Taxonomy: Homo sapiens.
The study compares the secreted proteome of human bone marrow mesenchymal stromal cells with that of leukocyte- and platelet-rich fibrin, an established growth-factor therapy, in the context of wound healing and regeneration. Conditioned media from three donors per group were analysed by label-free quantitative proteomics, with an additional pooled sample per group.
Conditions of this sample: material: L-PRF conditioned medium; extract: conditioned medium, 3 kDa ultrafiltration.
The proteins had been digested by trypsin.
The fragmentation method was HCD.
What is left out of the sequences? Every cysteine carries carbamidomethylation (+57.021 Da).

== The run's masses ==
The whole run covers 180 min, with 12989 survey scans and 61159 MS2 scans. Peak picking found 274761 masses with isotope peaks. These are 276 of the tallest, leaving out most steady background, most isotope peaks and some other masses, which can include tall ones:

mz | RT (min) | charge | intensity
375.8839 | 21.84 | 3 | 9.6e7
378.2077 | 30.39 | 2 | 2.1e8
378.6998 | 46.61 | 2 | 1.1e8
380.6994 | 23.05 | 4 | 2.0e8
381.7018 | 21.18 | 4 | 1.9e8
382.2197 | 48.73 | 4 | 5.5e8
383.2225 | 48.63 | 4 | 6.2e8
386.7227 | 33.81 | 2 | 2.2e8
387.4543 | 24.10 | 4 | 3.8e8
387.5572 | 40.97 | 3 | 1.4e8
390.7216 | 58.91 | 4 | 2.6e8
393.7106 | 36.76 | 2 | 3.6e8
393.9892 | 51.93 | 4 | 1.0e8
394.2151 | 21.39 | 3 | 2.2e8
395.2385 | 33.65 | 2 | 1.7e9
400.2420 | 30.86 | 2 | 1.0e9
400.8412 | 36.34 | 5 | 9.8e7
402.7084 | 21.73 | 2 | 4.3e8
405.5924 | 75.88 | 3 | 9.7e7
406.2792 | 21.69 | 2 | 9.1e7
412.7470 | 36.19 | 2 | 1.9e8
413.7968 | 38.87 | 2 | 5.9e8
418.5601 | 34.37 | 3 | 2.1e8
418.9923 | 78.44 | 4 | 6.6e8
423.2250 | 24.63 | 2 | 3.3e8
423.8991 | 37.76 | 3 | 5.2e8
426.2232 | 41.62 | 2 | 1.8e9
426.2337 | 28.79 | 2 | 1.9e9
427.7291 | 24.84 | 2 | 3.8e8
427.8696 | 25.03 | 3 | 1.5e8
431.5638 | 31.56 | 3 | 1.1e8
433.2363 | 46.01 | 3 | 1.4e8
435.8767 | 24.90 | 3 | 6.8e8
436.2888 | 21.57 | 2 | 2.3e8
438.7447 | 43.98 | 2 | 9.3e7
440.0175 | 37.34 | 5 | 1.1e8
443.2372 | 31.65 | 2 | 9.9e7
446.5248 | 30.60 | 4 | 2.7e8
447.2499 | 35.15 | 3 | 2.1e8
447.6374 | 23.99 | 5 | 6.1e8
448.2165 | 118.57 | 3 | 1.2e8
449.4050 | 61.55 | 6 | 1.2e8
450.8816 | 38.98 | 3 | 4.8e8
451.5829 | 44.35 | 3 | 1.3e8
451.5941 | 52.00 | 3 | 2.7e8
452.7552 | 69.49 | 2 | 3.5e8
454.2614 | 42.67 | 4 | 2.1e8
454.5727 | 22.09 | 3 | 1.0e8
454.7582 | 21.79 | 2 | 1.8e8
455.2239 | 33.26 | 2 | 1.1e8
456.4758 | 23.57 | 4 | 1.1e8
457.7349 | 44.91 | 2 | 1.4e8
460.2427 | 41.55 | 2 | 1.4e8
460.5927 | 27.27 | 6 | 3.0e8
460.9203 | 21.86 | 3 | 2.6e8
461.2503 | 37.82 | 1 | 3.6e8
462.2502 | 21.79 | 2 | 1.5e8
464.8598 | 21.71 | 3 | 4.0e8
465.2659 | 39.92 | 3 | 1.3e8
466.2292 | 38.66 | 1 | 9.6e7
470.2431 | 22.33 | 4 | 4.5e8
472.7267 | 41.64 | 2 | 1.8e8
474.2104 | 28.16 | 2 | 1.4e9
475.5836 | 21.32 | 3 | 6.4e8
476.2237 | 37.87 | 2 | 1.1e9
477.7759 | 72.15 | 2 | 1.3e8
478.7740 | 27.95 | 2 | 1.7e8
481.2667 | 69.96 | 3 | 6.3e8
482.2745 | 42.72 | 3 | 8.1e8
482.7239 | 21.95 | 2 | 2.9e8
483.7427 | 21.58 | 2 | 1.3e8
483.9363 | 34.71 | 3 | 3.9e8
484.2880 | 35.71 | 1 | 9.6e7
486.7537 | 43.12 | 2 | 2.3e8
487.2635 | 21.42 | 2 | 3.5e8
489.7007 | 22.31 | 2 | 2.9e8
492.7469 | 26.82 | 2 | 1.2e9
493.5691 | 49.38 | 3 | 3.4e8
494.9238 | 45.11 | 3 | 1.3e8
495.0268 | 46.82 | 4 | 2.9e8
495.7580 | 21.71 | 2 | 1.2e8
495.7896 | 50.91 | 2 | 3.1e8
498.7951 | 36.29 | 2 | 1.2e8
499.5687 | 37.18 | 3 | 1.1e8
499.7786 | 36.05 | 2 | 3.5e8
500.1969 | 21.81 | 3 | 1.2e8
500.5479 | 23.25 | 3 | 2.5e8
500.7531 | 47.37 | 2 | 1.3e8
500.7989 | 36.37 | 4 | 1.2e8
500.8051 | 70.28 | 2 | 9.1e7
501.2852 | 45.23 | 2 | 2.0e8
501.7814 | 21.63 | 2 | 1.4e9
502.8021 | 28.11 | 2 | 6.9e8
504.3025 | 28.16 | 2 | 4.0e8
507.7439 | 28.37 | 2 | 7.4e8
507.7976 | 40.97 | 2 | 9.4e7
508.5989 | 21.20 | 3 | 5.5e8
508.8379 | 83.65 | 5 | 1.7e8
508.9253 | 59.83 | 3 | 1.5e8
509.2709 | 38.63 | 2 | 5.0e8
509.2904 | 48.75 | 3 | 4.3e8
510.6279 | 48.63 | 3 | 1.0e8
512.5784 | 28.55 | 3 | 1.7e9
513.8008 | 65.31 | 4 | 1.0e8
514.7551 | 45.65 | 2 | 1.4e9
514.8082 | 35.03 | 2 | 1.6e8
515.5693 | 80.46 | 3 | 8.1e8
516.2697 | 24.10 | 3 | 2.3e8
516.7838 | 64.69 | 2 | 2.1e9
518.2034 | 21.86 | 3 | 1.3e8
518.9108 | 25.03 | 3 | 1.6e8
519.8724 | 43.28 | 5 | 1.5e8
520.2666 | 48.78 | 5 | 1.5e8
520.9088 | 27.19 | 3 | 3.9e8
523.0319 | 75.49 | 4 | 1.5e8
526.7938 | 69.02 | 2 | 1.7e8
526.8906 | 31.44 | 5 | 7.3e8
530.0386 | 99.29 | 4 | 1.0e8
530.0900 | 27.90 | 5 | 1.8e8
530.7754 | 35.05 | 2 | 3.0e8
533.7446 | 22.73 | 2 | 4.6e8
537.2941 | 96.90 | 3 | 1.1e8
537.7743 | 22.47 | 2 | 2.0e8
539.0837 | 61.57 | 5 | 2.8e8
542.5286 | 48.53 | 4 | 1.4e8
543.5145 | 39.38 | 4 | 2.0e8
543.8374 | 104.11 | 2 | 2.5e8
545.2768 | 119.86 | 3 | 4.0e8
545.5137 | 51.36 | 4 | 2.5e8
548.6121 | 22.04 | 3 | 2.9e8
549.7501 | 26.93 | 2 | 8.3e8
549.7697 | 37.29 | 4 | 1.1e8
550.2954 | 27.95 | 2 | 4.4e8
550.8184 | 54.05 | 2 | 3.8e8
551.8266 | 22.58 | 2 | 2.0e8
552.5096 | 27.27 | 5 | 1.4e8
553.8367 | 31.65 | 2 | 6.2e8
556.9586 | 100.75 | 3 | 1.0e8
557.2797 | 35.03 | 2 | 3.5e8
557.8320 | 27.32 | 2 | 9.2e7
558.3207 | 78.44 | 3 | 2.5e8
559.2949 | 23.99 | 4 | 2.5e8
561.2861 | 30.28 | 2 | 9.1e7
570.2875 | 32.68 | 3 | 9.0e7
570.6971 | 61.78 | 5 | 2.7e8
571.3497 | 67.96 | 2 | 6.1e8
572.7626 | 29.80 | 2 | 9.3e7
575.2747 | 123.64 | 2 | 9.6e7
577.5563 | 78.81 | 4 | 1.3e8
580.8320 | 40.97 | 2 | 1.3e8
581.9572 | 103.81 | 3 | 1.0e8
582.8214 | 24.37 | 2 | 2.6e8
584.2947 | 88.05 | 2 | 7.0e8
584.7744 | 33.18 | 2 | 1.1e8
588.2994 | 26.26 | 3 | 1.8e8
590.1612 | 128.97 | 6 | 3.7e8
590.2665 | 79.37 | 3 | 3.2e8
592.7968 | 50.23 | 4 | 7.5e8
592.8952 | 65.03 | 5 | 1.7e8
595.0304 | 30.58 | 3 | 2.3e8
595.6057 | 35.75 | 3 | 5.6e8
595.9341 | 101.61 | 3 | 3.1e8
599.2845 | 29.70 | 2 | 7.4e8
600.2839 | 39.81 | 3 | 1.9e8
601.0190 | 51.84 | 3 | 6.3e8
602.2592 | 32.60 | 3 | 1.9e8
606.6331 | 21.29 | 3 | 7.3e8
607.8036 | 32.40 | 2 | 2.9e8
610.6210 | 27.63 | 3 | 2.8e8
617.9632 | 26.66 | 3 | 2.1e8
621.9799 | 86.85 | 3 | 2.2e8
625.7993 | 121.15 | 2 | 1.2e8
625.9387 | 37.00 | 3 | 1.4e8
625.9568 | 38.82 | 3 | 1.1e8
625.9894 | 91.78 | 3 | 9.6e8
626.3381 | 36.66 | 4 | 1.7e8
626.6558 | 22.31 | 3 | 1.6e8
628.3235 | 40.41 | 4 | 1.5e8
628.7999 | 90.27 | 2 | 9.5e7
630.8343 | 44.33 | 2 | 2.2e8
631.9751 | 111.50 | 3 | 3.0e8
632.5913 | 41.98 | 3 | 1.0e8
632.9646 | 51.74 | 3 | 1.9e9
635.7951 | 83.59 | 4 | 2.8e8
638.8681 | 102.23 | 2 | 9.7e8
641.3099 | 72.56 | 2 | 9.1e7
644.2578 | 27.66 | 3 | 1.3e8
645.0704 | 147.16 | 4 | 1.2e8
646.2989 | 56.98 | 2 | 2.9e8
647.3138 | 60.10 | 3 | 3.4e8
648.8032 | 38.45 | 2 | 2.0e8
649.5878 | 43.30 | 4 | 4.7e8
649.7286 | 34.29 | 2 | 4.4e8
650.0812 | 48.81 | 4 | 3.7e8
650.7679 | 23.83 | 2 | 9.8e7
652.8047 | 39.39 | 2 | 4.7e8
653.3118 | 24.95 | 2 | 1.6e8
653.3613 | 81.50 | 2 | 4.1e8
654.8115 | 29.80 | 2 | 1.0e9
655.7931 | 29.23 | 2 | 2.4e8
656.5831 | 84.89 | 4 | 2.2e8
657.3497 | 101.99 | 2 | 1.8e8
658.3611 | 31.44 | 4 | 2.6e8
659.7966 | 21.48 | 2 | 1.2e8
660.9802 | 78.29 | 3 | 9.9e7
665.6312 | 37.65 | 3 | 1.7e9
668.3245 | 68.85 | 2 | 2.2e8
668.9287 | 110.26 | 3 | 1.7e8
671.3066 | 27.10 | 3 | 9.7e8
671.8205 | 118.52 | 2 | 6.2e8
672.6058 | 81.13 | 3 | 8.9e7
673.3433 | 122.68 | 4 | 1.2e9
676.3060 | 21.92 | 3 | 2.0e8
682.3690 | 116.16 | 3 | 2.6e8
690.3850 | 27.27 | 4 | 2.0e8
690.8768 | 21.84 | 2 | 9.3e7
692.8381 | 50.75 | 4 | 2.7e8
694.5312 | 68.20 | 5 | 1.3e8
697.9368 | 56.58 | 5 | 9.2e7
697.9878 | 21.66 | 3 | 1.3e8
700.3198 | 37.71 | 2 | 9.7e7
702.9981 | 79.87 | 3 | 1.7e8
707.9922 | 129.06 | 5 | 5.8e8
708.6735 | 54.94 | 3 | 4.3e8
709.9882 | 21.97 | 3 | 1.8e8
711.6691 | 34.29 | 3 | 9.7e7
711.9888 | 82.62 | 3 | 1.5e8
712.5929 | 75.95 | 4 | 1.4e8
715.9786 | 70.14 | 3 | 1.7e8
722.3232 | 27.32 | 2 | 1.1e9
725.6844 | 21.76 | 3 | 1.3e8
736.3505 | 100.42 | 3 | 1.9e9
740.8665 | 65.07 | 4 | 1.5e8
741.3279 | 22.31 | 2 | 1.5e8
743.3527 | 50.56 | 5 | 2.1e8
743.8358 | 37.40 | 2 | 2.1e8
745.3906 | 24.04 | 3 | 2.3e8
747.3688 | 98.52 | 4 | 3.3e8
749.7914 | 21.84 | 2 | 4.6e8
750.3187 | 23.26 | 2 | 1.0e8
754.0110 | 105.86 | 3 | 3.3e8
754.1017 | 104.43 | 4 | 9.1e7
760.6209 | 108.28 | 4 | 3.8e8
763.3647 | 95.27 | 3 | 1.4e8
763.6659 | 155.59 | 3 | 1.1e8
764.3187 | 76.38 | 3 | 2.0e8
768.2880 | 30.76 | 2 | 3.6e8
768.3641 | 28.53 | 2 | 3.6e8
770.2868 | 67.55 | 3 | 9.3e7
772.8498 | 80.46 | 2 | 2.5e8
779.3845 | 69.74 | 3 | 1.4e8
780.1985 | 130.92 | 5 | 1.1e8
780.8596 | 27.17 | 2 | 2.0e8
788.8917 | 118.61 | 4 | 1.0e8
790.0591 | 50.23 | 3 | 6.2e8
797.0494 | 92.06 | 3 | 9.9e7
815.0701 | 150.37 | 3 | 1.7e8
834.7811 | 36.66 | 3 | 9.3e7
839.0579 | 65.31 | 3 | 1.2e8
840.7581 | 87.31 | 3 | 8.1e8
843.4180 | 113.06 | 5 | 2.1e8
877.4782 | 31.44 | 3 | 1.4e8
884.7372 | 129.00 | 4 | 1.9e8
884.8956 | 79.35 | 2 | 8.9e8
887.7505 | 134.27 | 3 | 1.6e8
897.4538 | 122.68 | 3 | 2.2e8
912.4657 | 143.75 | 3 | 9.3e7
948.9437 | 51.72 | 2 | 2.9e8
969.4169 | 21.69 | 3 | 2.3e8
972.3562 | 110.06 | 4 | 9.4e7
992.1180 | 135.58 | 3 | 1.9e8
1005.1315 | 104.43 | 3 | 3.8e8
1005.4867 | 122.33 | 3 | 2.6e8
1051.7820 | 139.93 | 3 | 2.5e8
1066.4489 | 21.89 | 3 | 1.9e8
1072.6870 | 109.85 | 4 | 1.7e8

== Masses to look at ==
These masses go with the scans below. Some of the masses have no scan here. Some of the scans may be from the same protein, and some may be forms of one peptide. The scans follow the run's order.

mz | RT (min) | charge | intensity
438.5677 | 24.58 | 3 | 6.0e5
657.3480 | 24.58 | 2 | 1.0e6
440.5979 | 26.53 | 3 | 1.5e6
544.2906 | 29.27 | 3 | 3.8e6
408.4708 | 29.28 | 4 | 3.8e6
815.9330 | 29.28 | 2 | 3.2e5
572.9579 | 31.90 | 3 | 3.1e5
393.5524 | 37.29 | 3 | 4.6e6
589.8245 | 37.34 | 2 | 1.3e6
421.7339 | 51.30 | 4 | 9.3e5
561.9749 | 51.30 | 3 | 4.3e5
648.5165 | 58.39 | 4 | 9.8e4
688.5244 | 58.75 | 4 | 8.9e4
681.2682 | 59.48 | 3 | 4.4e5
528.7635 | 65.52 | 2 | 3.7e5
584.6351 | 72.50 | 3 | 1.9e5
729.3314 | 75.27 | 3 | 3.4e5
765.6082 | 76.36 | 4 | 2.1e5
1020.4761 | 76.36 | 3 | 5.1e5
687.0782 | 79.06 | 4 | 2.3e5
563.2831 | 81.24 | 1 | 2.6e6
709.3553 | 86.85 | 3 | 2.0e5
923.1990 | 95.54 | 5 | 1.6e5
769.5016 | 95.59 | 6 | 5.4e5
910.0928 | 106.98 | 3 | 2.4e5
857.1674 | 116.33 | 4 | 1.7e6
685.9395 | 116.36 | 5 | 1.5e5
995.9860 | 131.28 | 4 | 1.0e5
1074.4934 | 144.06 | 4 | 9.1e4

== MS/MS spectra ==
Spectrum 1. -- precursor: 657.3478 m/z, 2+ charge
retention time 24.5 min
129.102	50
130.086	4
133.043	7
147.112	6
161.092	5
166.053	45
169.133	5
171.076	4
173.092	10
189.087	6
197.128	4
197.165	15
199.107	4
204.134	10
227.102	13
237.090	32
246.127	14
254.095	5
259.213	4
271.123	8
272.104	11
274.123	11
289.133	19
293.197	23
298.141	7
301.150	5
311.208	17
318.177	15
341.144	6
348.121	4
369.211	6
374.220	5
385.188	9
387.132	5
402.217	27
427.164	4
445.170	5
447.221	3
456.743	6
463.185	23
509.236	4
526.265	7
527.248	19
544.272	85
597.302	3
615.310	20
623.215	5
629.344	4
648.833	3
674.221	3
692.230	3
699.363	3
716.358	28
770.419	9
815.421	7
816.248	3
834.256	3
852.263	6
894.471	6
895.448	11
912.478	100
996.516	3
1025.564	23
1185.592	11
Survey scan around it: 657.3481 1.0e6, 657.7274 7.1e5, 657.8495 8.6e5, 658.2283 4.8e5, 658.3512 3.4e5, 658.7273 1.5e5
Matches: {"KCLPVTAPENGK": "99%"}
Annotation:
129.102	y1-H2O
130.086	y1-NH3
133.043	imm C(cam)
147.112	y1
169.133	int PV-CO
173.092	int TA
197.128	int PV
199.107	int PE-CO
204.134	y2
227.102	int PE
246.127	int CL-CO
271.123	b2-H2O
272.104	b2-NH3
274.123	int CL
289.133	b2
298.141	int APE
301.150	y3-NH3
318.177	y3
341.144	int PEN
369.211	int PVTA
374.220	a3
385.188	b3-NH3
402.217	b3
447.221	y4
456.743	y9++
526.265	y5-H2O
527.248	y5-NH3
544.272	y5
597.302	y6-H2O
615.310	y6
648.833	precursor-NH3++
716.358	y7
770.419	b7
815.421	y8
894.471	y9-H2O
895.448	y9-NH3
912.478	y9
996.516	b9
1025.564	y10
1185.592	y11

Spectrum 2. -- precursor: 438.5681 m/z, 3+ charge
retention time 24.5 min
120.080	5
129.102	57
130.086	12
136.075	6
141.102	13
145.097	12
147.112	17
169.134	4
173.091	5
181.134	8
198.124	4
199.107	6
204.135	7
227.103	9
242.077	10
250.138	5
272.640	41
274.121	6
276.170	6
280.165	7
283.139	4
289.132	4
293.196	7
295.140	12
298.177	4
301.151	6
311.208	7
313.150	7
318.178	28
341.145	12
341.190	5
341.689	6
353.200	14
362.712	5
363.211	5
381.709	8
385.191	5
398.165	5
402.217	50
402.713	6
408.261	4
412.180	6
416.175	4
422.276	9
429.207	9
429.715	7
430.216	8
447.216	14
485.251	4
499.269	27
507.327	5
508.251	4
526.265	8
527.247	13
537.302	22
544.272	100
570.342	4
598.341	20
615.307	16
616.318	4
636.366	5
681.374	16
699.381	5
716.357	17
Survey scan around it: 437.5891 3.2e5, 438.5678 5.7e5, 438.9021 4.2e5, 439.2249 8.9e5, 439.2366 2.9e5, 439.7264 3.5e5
Same neutral mass as scan 1, in a different charge state and at about the same time. Shared peaks include that scan's b3, y1, y2, y3, y4, y5, y6 and y7.
Matches: {"KCLPVTAPENGK": "99%"}
Annotation:
129.102	y1-H2O
130.086	y1-NH3
145.097	int TA-CO
147.112	y1
173.091	int TA
199.107	int PE-CO
204.135	y2
227.103	int PE
250.138	b4++
272.640	y5++
274.121	int CL
280.165	int PVT-H2O
289.132	b2
298.177	int PVT
301.151	y3-NH3
318.178	y3
341.145	int PEN
341.190	b6-H2O++
385.191	b3-NH3
398.165	int PENG
402.217	b3
412.180	int APEN
429.207	y4-H2O
447.216	y4
499.269	b4
526.265	y5-H2O
527.247	y5-NH3
544.272	y5
570.342	a5
598.341	b5
615.307	y6
681.374	b6-H2O
699.381	b6
716.357	y7

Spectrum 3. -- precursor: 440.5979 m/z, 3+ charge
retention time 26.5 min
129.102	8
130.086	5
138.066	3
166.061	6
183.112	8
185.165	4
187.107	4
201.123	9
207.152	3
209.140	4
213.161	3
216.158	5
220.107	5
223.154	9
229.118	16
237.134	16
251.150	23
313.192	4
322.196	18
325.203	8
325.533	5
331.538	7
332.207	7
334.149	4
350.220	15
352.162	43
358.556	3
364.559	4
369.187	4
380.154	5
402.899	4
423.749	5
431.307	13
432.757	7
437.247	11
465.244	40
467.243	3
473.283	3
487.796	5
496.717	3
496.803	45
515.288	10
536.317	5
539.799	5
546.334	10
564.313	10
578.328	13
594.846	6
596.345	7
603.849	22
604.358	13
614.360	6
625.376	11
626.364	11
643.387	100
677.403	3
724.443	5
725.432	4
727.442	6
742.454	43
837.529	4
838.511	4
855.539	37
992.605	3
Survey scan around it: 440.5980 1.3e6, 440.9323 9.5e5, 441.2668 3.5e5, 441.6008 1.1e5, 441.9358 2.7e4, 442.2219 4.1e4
Matches: {"IDVHLVPDRKK": "99%"}
Annotation:
129.102	y1-H2O
130.086	y1-NH3
185.165	int LV-CO
201.123	a2
209.140	int VH-CO
213.161	int LV
216.158	y3++
223.154	int HL-CO
229.118	b2
237.134	int VH
251.150	int HL
313.192	y5-H2O++
322.196	y5++
331.538	y8+++
350.220	int VHL
352.162	int DVH
364.559	y9+++
369.187	int PDR
402.899	y10+++
431.307	y3
437.247	a4
465.244	b4
487.796	y8-H2O++
496.803	y8++
546.334	y4
578.328	b5
594.846	y10-H2O++
603.849	y10++
625.376	y5-H2O
626.364	y5-NH3
643.387	y5
677.403	b6
724.443	y6-H2O
725.432	y6-NH3
742.454	y6
837.529	y7-H2O
838.511	y7-NH3
855.539	y7
992.605	y8

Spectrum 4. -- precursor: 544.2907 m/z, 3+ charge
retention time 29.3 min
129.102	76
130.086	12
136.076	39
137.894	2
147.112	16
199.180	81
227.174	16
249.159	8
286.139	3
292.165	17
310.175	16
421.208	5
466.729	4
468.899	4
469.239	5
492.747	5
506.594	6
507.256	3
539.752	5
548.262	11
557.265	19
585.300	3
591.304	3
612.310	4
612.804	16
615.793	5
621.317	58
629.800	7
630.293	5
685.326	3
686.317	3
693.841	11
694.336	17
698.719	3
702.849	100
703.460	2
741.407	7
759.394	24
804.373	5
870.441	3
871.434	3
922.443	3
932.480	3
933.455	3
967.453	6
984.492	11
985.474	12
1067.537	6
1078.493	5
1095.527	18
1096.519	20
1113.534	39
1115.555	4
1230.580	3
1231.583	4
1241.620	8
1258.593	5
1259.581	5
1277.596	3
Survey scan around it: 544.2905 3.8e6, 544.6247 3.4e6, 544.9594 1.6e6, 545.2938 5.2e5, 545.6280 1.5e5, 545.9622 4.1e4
Matches: {"IIYKENERFQYK": "99%"}
Annotation:
129.102	y1-H2O
130.086	y1-NH3
136.076	imm Y
147.112	y1
199.180	a2
227.174	b2
292.165	y2-H2O
310.175	y2
421.208	y3-NH3
468.899	y10+++
492.747	y7++
506.594	y11+++
548.262	y8-H2O++
557.265	y8++
585.300	y4
612.310	y9-H2O++
612.804	y9-NH3++
621.317	y9++
693.841	y10-H2O++
694.336	y10-NH3++
702.849	y10++
741.407	y5
759.394	y11++
870.441	y6
967.453	y7-NH3
984.492	y7
1095.527	y8-H2O
1096.519	y8-NH3
1113.534	y8
1241.620	y9

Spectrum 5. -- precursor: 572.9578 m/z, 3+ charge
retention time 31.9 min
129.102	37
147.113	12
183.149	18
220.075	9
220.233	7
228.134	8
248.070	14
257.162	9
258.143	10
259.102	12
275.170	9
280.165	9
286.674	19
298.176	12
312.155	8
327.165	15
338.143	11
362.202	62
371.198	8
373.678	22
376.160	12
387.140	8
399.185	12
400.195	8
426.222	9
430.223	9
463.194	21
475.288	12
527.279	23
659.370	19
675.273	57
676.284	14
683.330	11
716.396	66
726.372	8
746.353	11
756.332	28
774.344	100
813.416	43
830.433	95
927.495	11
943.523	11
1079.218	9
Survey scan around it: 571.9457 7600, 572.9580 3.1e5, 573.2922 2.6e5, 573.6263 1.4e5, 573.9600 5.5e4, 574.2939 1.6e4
Matches: {"SCKSPDVINGSPISQK": "99%"}
Annotation:
129.102	y1-H2O
147.113	y1
220.075	a2
228.134	int IN
248.070	b2
257.162	y2-H2O
258.143	y2-NH3
259.102	int NGS
275.170	y2
280.165	int SPI-H2O
286.674	y5++
298.176	int SPI
312.155	int PDV
338.143	b6++
362.202	y3
376.160	b3
399.185	int SPDV
463.194	b4
475.288	y4
659.370	y6
675.273	b6
716.396	y7
746.353	a7
756.332	b7-H2O
774.344	b7
813.416	y8-NH3
830.433	y8
943.523	y9

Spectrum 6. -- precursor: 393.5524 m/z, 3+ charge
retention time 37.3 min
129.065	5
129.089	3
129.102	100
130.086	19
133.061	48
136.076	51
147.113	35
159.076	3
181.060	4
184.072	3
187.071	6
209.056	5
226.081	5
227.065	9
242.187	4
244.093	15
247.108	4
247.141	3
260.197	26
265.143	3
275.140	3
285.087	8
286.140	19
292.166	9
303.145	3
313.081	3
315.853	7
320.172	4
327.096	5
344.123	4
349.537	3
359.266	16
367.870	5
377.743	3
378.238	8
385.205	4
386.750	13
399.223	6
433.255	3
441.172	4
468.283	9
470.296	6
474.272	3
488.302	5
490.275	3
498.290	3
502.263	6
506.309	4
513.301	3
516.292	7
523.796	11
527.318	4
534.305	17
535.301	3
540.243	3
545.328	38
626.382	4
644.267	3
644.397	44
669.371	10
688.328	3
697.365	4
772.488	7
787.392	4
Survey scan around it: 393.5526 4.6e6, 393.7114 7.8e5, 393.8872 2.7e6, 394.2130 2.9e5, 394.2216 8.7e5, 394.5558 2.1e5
Matches: {"DQYKVGEVLK": "99%"}
Annotation:
129.102	y1-H2O
130.086	y1-NH3
136.076	imm Y
147.113	y1
159.076	int GE-CO
187.071	int GE
226.081	b2-H2O
227.065	b2-NH3
242.187	y2-H2O
244.093	b2
260.197	y2
286.140	int VGE
292.166	int YK
359.266	y3
377.743	y7-H2O++
378.238	y7-NH3++
385.205	int VGEV
386.750	y7++
399.223	int GEVL
468.283	y8++
470.296	y4-H2O
488.302	y4
523.796	y9-NH3++
527.318	y5-H2O
545.328	y5
626.382	y6-H2O
644.397	y6
772.488	y7

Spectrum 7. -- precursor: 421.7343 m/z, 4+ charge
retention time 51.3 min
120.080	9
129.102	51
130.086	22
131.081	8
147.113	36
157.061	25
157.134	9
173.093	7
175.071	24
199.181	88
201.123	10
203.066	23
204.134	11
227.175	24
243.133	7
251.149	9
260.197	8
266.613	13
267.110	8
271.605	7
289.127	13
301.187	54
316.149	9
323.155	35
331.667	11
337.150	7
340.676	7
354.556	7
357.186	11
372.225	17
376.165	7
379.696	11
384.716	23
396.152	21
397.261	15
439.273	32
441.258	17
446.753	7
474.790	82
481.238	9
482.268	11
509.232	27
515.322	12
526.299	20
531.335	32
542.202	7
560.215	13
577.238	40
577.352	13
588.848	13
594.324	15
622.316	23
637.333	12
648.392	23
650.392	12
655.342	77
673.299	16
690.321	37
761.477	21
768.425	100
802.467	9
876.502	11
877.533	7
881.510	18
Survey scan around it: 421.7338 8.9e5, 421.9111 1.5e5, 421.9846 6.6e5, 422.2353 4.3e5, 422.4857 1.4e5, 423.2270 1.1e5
Matches: {"CKSSNLIILEEHLK": "99%"}
Annotation:
129.102	y1-H2O
130.086	y1-NH3
147.113	y1
260.197	y2
289.127	b5++
337.150	b6-NH3++
376.165	b3
384.716	y6++
396.152	int EEH
441.258	y7++
509.232	int LEEH
526.299	y4
560.215	b5-NH3
577.238	b5
637.333	y5-H2O
655.342	y5
673.299	b6-NH3
690.321	b6
768.425	y6
881.510	y7

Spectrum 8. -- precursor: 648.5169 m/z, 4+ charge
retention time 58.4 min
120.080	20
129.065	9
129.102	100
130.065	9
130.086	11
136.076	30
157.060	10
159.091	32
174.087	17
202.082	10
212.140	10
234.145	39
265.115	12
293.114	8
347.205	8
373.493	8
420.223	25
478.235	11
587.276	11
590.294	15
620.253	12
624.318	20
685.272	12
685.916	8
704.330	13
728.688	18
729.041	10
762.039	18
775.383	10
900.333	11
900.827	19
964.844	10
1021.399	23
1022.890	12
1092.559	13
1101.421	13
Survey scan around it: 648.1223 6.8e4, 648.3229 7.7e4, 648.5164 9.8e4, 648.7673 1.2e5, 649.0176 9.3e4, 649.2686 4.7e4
Matches: {"NSGYKIEGDEEMHCSDDGFWSK": "90%"}
Annotation:
120.080	imm F
129.102	y1-H2O
130.086	y1-NH3
136.076	imm Y
159.091	imm W
174.087	a2
202.082	b2
234.145	y2
420.223	y3
624.318	y5
685.272	y11++
900.333	y15++
900.827	y15++ isotope
964.844	y16++
1021.399	y17++
1101.421	y9

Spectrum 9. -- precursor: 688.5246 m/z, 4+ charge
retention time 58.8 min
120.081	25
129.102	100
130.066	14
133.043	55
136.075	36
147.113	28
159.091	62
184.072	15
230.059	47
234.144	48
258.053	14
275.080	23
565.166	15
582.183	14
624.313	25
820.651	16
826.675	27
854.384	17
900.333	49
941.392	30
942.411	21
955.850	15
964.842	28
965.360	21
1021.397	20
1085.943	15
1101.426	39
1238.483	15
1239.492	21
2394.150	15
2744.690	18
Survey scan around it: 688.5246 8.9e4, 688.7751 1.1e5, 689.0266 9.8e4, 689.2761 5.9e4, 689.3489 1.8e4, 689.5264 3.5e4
Relative to scan 8, the neutral mass is about 160.03 Da heavier. Shared peaks include that scan's y2, y5, y9, y15++ and y17++.
Matches: {"CNSGYKIEGDEEMHCSDDGFWSK": "99%"}
Annotation:
120.081	imm F
129.102	y1-H2O
133.043	a1
136.075	imm Y
147.113	y1
159.091	imm W
234.144	y2
258.053	b2-NH3
275.080	b2
565.166	b5-NH3
624.313	y5
900.333	y15++
941.392	y8
955.850	y16-H2O++
1021.397	y17++
1101.426	y9
1238.483	y10
1239.492	y10 isotope

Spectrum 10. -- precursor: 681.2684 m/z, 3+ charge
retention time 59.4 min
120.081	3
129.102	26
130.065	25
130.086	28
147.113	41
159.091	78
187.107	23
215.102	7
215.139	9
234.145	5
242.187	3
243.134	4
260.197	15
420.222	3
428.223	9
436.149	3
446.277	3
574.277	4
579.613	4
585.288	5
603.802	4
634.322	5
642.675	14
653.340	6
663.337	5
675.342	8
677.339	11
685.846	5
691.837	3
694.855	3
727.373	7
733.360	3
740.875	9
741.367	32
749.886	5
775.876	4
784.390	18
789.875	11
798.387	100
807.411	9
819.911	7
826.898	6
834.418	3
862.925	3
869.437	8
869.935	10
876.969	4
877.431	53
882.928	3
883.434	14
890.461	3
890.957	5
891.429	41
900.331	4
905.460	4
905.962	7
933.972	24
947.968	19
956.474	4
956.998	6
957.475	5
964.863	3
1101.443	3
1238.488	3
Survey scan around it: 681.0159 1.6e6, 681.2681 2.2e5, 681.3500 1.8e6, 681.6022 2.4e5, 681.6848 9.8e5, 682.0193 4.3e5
Against scan 8, this peptide measures about 549.26 Da lighter. Recurring here: that scan's y2, y3, y9, y15++ and y16++.
Matches: {"IEGDEEMHCSDDGFWSK": "90%"}
Annotation:
120.081	imm F
129.102	y1-H2O
130.086	y1-NH3
147.113	y1
159.091	imm W
215.139	a2
234.145	y2
243.134	b2
420.222	y3
900.331	y15++
964.863	y16++
1101.443	y9
1238.488	y10
Another precursor seems to contribute: DVGRPQPGRENFQNWLK/3 at m/z 681.02, with b2 215.102, y2 260.197, b4 428.223, y3 446.277, b6 653.340, b8 807.411

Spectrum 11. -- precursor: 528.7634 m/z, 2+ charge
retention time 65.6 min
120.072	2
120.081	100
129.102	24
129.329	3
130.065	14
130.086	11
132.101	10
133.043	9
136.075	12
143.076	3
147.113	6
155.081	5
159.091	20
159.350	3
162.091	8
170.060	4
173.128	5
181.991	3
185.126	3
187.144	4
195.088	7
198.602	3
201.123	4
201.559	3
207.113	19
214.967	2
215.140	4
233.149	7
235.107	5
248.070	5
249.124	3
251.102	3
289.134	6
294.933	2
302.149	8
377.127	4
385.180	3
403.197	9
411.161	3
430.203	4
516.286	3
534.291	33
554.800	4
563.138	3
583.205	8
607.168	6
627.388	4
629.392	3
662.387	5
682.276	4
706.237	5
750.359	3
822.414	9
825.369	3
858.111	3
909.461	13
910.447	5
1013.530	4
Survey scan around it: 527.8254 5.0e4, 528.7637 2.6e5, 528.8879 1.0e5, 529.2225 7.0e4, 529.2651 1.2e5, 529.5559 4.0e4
Matches: {"FSCKPGFTI": "99%"}
Annotation:
120.081	imm F
132.101	y1
133.043	imm C(cam)
155.081	int PG
207.113	a2
215.140	y2-H2O
233.149	y2
235.107	b2
248.070	int SC
249.124	int FT
289.134	int CK
302.149	int PGF
377.127	b3-H2O
403.197	y7-NH3++
516.286	y5-H2O
534.291	y5
662.387	y6
822.414	y7

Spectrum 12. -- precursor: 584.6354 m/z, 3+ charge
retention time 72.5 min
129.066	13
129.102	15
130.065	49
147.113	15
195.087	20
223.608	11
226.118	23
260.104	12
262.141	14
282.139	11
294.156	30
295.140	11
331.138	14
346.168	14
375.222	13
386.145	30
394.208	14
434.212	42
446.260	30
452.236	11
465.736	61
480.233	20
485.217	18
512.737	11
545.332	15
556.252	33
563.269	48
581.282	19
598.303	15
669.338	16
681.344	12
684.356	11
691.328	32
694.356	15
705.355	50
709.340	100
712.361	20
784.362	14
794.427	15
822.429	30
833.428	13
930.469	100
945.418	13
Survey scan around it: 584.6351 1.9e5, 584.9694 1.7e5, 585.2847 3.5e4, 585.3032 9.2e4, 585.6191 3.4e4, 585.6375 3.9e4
Matches: {"HGVWTQLPQCVAIDK": "99%"}
Annotation:
129.102	y1-H2O
147.113	y1
195.087	b2
226.118	int PQ
260.104	int CV
262.141	y2
282.139	b5-H2O++
294.156	b3
346.168	b6-H2O++
375.222	y3
386.145	int PQC
446.260	y4
452.236	a4
465.736	y8++
480.233	b4
485.217	int PQCV
545.332	y5
556.252	int PQCVA
563.269	b5-H2O
581.282	b5
669.338	int PQCVAI
681.344	a6
691.328	b6-H2O
705.355	y6
709.340	b6
794.427	a7
822.429	b7
833.428	y7
930.469	y8

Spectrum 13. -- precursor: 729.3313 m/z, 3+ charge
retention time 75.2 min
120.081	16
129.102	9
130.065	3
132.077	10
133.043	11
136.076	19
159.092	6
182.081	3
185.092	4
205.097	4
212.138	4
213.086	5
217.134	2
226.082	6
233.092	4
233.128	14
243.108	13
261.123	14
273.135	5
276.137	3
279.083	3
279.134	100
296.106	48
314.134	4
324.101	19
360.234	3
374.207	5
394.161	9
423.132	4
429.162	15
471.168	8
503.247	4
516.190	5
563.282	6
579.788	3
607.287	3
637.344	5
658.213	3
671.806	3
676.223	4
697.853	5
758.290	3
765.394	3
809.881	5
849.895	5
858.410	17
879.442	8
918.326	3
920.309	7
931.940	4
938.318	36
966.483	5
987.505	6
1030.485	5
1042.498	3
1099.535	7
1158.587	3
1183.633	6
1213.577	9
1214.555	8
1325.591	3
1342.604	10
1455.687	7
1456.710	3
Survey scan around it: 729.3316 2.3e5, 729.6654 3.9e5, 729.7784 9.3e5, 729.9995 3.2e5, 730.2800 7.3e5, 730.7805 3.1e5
Matches: {"CYFPYLENGYNQNYGRK": "99%"}
Annotation:
120.081	imm F
129.102	y1-H2O
133.043	a1
136.076	imm Y
296.106	a2
324.101	b2
360.234	y3
374.207	int PYL
471.168	b3
503.247	int PYLE
607.287	y10++
637.344	y5
671.806	y11++
765.394	y6
809.881	y13++
849.895	y14-NH3++
858.410	y14++
879.442	y7
931.940	y15++
1042.498	y8
1099.535	y9
1213.577	y10
1325.591	y11-NH3
1342.604	y11
1455.687	y12

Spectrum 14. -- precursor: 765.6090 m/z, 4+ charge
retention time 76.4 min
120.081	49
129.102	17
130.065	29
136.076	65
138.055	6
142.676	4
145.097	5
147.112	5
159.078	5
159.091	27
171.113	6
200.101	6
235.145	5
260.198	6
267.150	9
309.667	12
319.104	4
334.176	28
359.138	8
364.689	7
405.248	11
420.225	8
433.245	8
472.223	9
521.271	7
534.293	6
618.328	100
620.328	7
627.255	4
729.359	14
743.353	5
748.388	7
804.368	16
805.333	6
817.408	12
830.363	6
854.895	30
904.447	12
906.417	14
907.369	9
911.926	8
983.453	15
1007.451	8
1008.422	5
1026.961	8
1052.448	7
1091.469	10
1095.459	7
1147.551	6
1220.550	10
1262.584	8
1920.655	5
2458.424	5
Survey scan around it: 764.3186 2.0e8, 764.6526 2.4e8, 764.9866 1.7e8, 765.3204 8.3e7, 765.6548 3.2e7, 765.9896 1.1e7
Matches: {"LGYVTADGETSGSITCGKDGWSAQPTCIK": "99%"}
Annotation:
129.102	y1-H2O
136.076	imm Y
147.112	y1
159.078	int SA
159.091	imm W
171.113	b2
200.101	int AQ
260.198	y2
309.667	y5++
319.104	int TCG
334.176	b3
359.138	int PTC
364.689	y6-H2O++
405.248	a4
420.225	y3
433.245	b4
472.223	int PTCI
521.271	y4
534.293	b5
618.328	y5
729.359	y6-NH3
804.368	y14++
817.408	y7
854.895	y15++
904.447	y8
906.417	b9
983.453	y18++
1007.451	b10
1026.961	y19++
1147.551	y10
1220.550	b13-H2O
1262.584	y11

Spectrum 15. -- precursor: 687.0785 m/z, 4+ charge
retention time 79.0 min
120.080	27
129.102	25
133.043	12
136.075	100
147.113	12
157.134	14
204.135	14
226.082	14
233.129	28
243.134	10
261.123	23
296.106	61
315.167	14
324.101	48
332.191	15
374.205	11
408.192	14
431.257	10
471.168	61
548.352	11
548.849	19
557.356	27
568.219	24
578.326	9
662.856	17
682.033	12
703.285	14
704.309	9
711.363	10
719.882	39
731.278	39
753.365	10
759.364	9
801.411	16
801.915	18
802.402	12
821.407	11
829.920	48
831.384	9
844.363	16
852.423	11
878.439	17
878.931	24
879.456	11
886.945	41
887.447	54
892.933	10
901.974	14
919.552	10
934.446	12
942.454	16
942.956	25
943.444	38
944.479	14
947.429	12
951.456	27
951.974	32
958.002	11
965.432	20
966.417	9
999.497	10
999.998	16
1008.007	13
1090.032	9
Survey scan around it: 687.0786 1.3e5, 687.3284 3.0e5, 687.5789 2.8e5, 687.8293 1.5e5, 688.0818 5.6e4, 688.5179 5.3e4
Compared with scan 13, the neutral mass is about 559.31 Da heavier. Recurring here: scan 13's b2 and b3. Moved by the same mass, divided by the ion's charge: scan 13's y3 to 919.552 (y8 here), y10++ to 886.945 (y15++ here), y11++ to 951.456 (y16++ here).
Matches: {"CYFPYLENGYNQNYGRKFVQGK": "99%"}
Annotation:
120.080	imm F
129.102	y1-H2O
133.043	a1
136.075	imm Y
147.113	y1
204.135	y2
233.129	int PY-CO
243.134	int LE
261.123	int PY
296.106	a2
315.167	y3-NH3
324.101	b2
332.191	y3
374.205	int PYL
408.192	int YFP
431.257	y4
471.168	b3
568.219	b4
578.326	y5
662.856	y11++
703.285	a5
711.363	y12-NH3++
719.882	y12++
731.278	b5
801.411	y13++
801.915	y13++ isotope
821.407	y14-NH3++
829.920	y14++
844.363	b6
878.439	y15-NH3++
886.945	y15++
887.447	y15++ isotope
919.552	y8
942.454	y16-H2O++
942.956	y16-NH3++
951.456	y16++
999.497	y17-NH3++
999.998	y17-NH3++ isotope
1008.007	y17++

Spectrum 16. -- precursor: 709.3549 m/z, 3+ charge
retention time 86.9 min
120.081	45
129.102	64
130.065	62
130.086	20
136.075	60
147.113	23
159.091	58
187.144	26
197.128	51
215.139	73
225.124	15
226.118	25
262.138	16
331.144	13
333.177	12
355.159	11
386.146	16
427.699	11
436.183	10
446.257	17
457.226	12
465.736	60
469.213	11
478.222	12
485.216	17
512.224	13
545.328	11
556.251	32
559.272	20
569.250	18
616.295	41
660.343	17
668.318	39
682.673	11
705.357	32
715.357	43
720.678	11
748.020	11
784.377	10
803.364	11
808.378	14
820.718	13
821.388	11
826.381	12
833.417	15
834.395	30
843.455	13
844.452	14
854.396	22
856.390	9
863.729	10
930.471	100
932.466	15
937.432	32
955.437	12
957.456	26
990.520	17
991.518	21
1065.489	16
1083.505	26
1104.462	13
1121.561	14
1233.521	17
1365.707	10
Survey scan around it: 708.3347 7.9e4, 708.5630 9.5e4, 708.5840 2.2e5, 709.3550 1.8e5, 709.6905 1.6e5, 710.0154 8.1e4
Relative to scan 12, this peptide measures about 374.16 Da heavier. Shared peaks include scan 12's y1, y2, y4, y5, y6, y7, y8 and y8++. Moved by the same mass: that scan's b2 to 569.250 (b5 here), b3 to 668.318 (b6 here), b4 to 854.396 (b7 here), b5 to 955.437 (b8 here), b6 to 1083.505 (b9 here).
Matches: {"TCIHGVWTQLPQCVAIDK": "98%"}
Annotation:
129.102	y1-H2O
130.086	y1-NH3
147.113	y1
159.091	imm W
262.138	y2
331.144	int CVA
386.146	int PQC
427.699	b7++
446.257	y4
457.226	y8-NH3++
465.736	y8++
469.213	b8-H2O++
478.222	b8++
485.216	int PQCV
512.224	b4
545.328	y5
556.251	int PQCVA
569.250	b5
668.318	b6
705.357	y6
833.417	y7
854.396	b7
930.471	y8
937.432	b8-H2O
955.437	b8
1065.489	b9-H2O
1083.505	b9

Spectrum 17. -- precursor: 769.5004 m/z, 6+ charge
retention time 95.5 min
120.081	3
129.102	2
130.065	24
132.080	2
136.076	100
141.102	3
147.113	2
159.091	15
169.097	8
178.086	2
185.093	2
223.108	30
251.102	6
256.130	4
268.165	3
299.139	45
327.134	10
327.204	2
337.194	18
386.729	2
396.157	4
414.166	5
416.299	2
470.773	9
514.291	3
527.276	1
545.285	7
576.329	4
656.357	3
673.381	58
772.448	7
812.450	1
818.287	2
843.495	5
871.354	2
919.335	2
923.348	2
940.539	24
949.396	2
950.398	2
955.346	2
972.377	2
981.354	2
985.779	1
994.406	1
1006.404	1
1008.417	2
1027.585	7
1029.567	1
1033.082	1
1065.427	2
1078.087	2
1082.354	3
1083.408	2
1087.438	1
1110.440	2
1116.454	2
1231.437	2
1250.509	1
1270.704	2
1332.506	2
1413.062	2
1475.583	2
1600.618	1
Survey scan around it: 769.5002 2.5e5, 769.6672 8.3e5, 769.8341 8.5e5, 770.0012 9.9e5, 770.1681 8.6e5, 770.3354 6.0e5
Matches: {"YYSYYCDEHFETPSGSYWDHIHCTQDGWSPAVPCLRK": "90%"}
Annotation:
120.081	imm F
129.102	y1-H2O
136.076	imm Y
141.102	int PA-CO
147.113	y1
159.091	imm W
169.097	int PA
185.093	int PS
223.108	int YS-CO
251.102	int YS
256.130	int SPA
268.165	int PAV
299.139	a2
327.134	b2
337.194	y5++
386.729	y6++
396.157	b3-H2O
414.166	b3
416.299	y3
470.773	y8++
514.291	y9++
527.276	int PCLR
576.329	y4
656.357	y5-NH3
673.381	y5
772.448	y6
843.495	y7
940.539	y8

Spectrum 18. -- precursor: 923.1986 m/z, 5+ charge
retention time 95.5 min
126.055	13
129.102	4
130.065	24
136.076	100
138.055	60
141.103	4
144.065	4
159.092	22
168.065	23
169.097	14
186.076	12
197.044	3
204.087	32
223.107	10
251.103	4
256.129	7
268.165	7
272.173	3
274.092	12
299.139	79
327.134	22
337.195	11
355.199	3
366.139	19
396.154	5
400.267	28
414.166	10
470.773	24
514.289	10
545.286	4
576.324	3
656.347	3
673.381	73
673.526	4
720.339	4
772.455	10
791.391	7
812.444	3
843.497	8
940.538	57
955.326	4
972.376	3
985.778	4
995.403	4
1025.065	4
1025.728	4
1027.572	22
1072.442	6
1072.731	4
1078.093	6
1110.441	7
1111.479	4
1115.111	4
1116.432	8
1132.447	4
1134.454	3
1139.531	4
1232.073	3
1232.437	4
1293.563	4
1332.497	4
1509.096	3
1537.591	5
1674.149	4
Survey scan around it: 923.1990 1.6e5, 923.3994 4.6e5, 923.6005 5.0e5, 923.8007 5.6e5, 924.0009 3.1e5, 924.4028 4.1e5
Same neutral mass as scan 17, in a different charge state and at about the same time. Shared peaks include scan 17's b3, y4, y5, y5++, y6, y8, y8++ and y9++.
Matches: {"YYSYYCDEHFETPSGSYWDHIHCTQDGWSPAVPCLRK": "90%"}
Annotation:
129.102	y1-H2O
136.076	imm Y
141.103	int PA-CO
159.092	imm W
169.097	int PA
223.107	int YS-CO
251.103	int YS
256.129	int SPA
268.165	int PAV
299.139	a2
327.134	b2
337.195	y5++
355.199	int SPAV
396.154	b3-H2O
414.166	b3
470.773	y8++
514.289	y9++
576.324	y4
673.381	y5
772.455	y6
940.538	y8
1027.572	y9
1232.073	y20++

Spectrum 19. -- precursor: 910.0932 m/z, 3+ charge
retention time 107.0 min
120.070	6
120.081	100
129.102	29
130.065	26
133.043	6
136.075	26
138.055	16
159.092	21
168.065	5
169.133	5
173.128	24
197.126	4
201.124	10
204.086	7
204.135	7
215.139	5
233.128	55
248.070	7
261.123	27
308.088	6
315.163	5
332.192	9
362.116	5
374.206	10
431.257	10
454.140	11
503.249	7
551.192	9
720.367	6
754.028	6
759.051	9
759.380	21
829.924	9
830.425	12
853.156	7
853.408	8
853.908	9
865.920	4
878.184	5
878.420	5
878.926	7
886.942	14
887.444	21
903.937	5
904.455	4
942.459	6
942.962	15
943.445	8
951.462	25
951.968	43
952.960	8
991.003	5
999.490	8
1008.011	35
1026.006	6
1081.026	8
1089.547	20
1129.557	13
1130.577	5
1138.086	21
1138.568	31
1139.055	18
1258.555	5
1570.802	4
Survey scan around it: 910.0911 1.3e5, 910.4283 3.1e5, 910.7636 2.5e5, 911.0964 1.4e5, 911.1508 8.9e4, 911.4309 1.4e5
Matches: no peptide assigned

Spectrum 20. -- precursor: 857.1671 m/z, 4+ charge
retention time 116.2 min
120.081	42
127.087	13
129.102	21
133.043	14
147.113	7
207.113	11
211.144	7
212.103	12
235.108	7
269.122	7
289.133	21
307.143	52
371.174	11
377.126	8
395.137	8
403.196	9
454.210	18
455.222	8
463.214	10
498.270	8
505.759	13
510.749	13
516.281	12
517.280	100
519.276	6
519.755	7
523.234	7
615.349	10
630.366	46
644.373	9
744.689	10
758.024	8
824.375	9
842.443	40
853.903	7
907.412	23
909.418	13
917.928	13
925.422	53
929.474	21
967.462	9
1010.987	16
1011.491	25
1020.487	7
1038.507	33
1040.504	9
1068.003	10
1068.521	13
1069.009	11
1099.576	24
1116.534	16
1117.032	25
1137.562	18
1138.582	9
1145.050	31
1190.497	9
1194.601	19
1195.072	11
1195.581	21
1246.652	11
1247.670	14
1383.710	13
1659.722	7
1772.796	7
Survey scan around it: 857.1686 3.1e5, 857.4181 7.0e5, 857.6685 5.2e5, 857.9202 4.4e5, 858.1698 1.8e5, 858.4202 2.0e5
Matches: {"FSCKPGFTIVGPNSVQCYHFGLSPDLPICK": "99%"}
Annotation:
120.081	imm F
129.102	y1-H2O
133.043	imm C(cam)
147.113	y1
207.113	a2
211.144	int LP
212.103	int PN
235.108	b2
269.122	int GPN
289.133	y2-H2O
307.143	y2
371.174	int PIC
377.126	b3-H2O
395.137	b3
403.196	y3-NH3
454.210	b8-H2O++
463.214	b8++
510.749	b9-H2O++
516.281	int PGFTI
517.280	y4
519.755	b9++
523.234	b4
615.349	int PGFTIV
630.366	y5
744.689	y19+++
824.375	b7
842.443	y7
853.903	y14++
907.412	b8-H2O
909.418	y15-NH3++
917.928	y15++
925.422	b8
929.474	y8
967.462	y16++
1010.987	y17++
1011.491	y17++ isotope
1020.487	b9-H2O
1038.507	b9
1040.504	b28+++
1068.003	y18++
1099.576	y10
1116.534	y19++
1117.032	y19++ isotope
1137.562	b10
1145.050	y20++
1194.601	b11
1246.652	y11
1383.710	y12

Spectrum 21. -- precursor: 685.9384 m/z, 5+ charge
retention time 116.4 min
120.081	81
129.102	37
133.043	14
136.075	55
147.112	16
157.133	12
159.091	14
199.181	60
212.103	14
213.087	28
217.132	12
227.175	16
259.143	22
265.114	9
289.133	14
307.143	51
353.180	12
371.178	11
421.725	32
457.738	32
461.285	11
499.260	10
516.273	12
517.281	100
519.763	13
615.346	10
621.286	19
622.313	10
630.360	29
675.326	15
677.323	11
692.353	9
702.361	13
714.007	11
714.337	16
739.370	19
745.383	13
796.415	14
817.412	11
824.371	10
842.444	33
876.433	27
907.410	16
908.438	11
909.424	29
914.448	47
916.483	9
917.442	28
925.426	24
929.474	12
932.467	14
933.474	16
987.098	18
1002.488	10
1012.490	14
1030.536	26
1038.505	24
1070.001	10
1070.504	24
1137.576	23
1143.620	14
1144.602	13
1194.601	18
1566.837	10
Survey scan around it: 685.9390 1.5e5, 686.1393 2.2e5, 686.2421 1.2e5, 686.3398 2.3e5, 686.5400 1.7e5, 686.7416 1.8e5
The same neutral mass as scan 20, in a different charge state and at about the same time. Recurring here: that scan's b10, b11, y1, y2, y4, y5, y7 and y8.
Matches: {"FSCKPGFTIVGPNSVQCYHFGLSPDLPICK": "90%"}
Annotation:
120.081	imm F
129.102	y1-H2O
133.043	imm C(cam)
136.075	imm Y
147.112	y1
212.103	int PN
213.087	int PD
259.143	y4++
289.133	y2-H2O
307.143	y2
421.725	y7++
517.281	y4
519.763	b9++
615.346	int PGFTIV
630.360	y5
692.353	y12++
745.383	y6
796.415	b15++
824.371	b7
842.444	y7
907.410	b8-H2O
909.424	y15-NH3++
925.426	b8
929.474	y8
1002.488	y17-NH3++
1038.505	b9
1137.576	b10
1194.601	b11

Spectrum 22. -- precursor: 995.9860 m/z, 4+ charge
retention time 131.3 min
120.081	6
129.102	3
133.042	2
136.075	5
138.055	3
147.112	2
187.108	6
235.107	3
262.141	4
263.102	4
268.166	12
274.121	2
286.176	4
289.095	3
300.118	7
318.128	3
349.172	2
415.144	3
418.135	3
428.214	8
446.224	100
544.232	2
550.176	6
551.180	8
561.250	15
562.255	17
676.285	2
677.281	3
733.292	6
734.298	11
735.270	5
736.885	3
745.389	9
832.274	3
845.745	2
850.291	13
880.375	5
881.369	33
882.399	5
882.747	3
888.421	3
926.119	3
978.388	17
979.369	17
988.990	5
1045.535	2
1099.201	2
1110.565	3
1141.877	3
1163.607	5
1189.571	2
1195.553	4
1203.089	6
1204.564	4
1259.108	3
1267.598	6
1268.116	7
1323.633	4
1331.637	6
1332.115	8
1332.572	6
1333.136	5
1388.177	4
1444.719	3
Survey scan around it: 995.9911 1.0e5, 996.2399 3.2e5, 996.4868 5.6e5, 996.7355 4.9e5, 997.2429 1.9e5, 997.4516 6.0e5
Matches: {"VSVLCQENYLIQEGEEITCKDGRWQSIPLCVEK": "90%"}
Annotation:
129.102	y1-H2O
133.042	imm C(cam)
136.075	imm Y
147.112	y1
187.108	b2
268.166	b3-H2O
286.176	b3
736.885	y12++
745.389	y6
988.990	y16++
1045.535	y17++
1189.571	b10-NH3
1203.089	y20++
1259.108	y21-NH3++
1267.598	y21++
1331.637	y22++
1388.177	y23++
1444.719	y24++

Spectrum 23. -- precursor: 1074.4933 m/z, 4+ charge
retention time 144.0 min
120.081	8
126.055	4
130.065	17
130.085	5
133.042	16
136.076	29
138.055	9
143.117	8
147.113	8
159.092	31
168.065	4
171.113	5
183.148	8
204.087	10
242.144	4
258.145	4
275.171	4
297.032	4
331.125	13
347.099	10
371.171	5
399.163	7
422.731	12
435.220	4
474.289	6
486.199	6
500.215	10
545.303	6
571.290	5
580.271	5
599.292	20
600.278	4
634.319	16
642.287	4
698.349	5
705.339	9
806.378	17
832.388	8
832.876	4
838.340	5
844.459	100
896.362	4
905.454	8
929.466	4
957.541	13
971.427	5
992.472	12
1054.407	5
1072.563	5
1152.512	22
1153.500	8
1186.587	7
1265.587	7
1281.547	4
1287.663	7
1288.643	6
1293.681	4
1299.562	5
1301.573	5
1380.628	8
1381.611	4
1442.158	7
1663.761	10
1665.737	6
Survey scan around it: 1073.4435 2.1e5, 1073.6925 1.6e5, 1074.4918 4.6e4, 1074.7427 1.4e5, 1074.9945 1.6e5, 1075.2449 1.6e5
Matches: {"AVYTCNEGYQLLGEINYRECDTDGWTNDIPICEVVK": "90%"}
Annotation:
130.085	y1-NH3
133.042	imm C(cam)
136.076	imm Y
143.117	a2
147.113	y1
159.092	imm W
171.113	b2
331.125	int TND
371.171	int PIC
422.731	y7++
435.220	b4
474.289	y4
500.215	int PICE
634.319	y5
698.349	int PICEVV
838.340	b7
844.459	y7
957.541	y8
1072.563	y9
1281.547	b11-H2O
1287.663	y11
1299.562	b11
1442.158	y24++

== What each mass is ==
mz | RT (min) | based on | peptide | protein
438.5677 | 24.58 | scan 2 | KCLPVTAPENGK | CFH
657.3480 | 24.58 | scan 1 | KCLPVTAPENGK | CFH
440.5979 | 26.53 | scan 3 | IDVHLVPDRKK | CFH
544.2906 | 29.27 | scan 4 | IIYKENERFQYK | CFH
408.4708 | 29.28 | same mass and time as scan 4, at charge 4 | IIYKENERFQYK | CFH
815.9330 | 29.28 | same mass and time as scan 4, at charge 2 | IIYKENERFQYK | CFH
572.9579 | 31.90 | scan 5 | SCKSPDVINGSPISQK | CFH
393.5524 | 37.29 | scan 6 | DQYKVGEVLK | CFH
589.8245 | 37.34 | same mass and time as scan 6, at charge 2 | DQYKVGEVLK | CFH
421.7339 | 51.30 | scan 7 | CKSSNLIILEEHLK | CFH
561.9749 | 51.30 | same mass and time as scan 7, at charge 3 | CKSSNLIILEEHLK | CFH
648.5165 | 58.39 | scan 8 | NSGYKIEGDEEMHCSDDGFWSK | CFH
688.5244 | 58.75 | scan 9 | CNSGYKIEGDEEMHCSDDGFWSK | CFH
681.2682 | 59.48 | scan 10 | IEGDEEMHCSDDGFWSK | CFH
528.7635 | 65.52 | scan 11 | FSCKPGFTI | CFH
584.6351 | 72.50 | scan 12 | HGVWTQLPQCVAIDK | CFH
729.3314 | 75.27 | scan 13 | CYFPYLENGYNQNYGRK | CFH (or a close relative)
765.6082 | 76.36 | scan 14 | LGYVTADGETSGSITCGKDGWSAQPTCIK | CFH
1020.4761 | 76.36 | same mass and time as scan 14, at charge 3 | LGYVTADGETSGSITCGKDGWSAQPTCIK | CFH
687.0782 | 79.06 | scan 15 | CYFPYLENGYNQNYGRKFVQGK | CFH
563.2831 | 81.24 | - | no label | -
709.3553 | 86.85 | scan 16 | TCIHGVWTQLPQCVAIDK | CFH
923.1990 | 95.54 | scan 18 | YYSYYCDEHFETPSGSYWDHIHCTQDGWSPAVPCLRK | CFH
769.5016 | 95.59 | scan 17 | YYSYYCDEHFETPSGSYWDHIHCTQDGWSPAVPCLRK | CFH
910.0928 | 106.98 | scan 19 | no label | -
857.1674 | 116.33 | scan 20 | FSCKPGFTIVGPNSVQCYHFGLSPDLPICK | CFH
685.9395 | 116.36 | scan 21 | FSCKPGFTIVGPNSVQCYHFGLSPDLPICK | CFH
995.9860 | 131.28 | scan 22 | VSVLCQENYLIQEGEEITCKDGRWQSIPLCVEK | CFH
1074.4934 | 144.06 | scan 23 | AVYTCNEGYQLLGEINYRECDTDGWTNDIPICEVVK | CFH

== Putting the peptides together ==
- Scans 1, 2, 3, 4, 5, 6, 7, 8, 9, 10, 11, 12, 13, 14, 15, 16, 17, 18, 20, 21, 22 and 23: 19 peptides of Complement factor H (CFH, P08603). These scans cover residues 110-156, 178-200, 209-236, 352-410, 479-507, 574-624, 732-749, 753-766 and 835-867 of its 1231 residues. 1 of the peptides could also come from a close relative.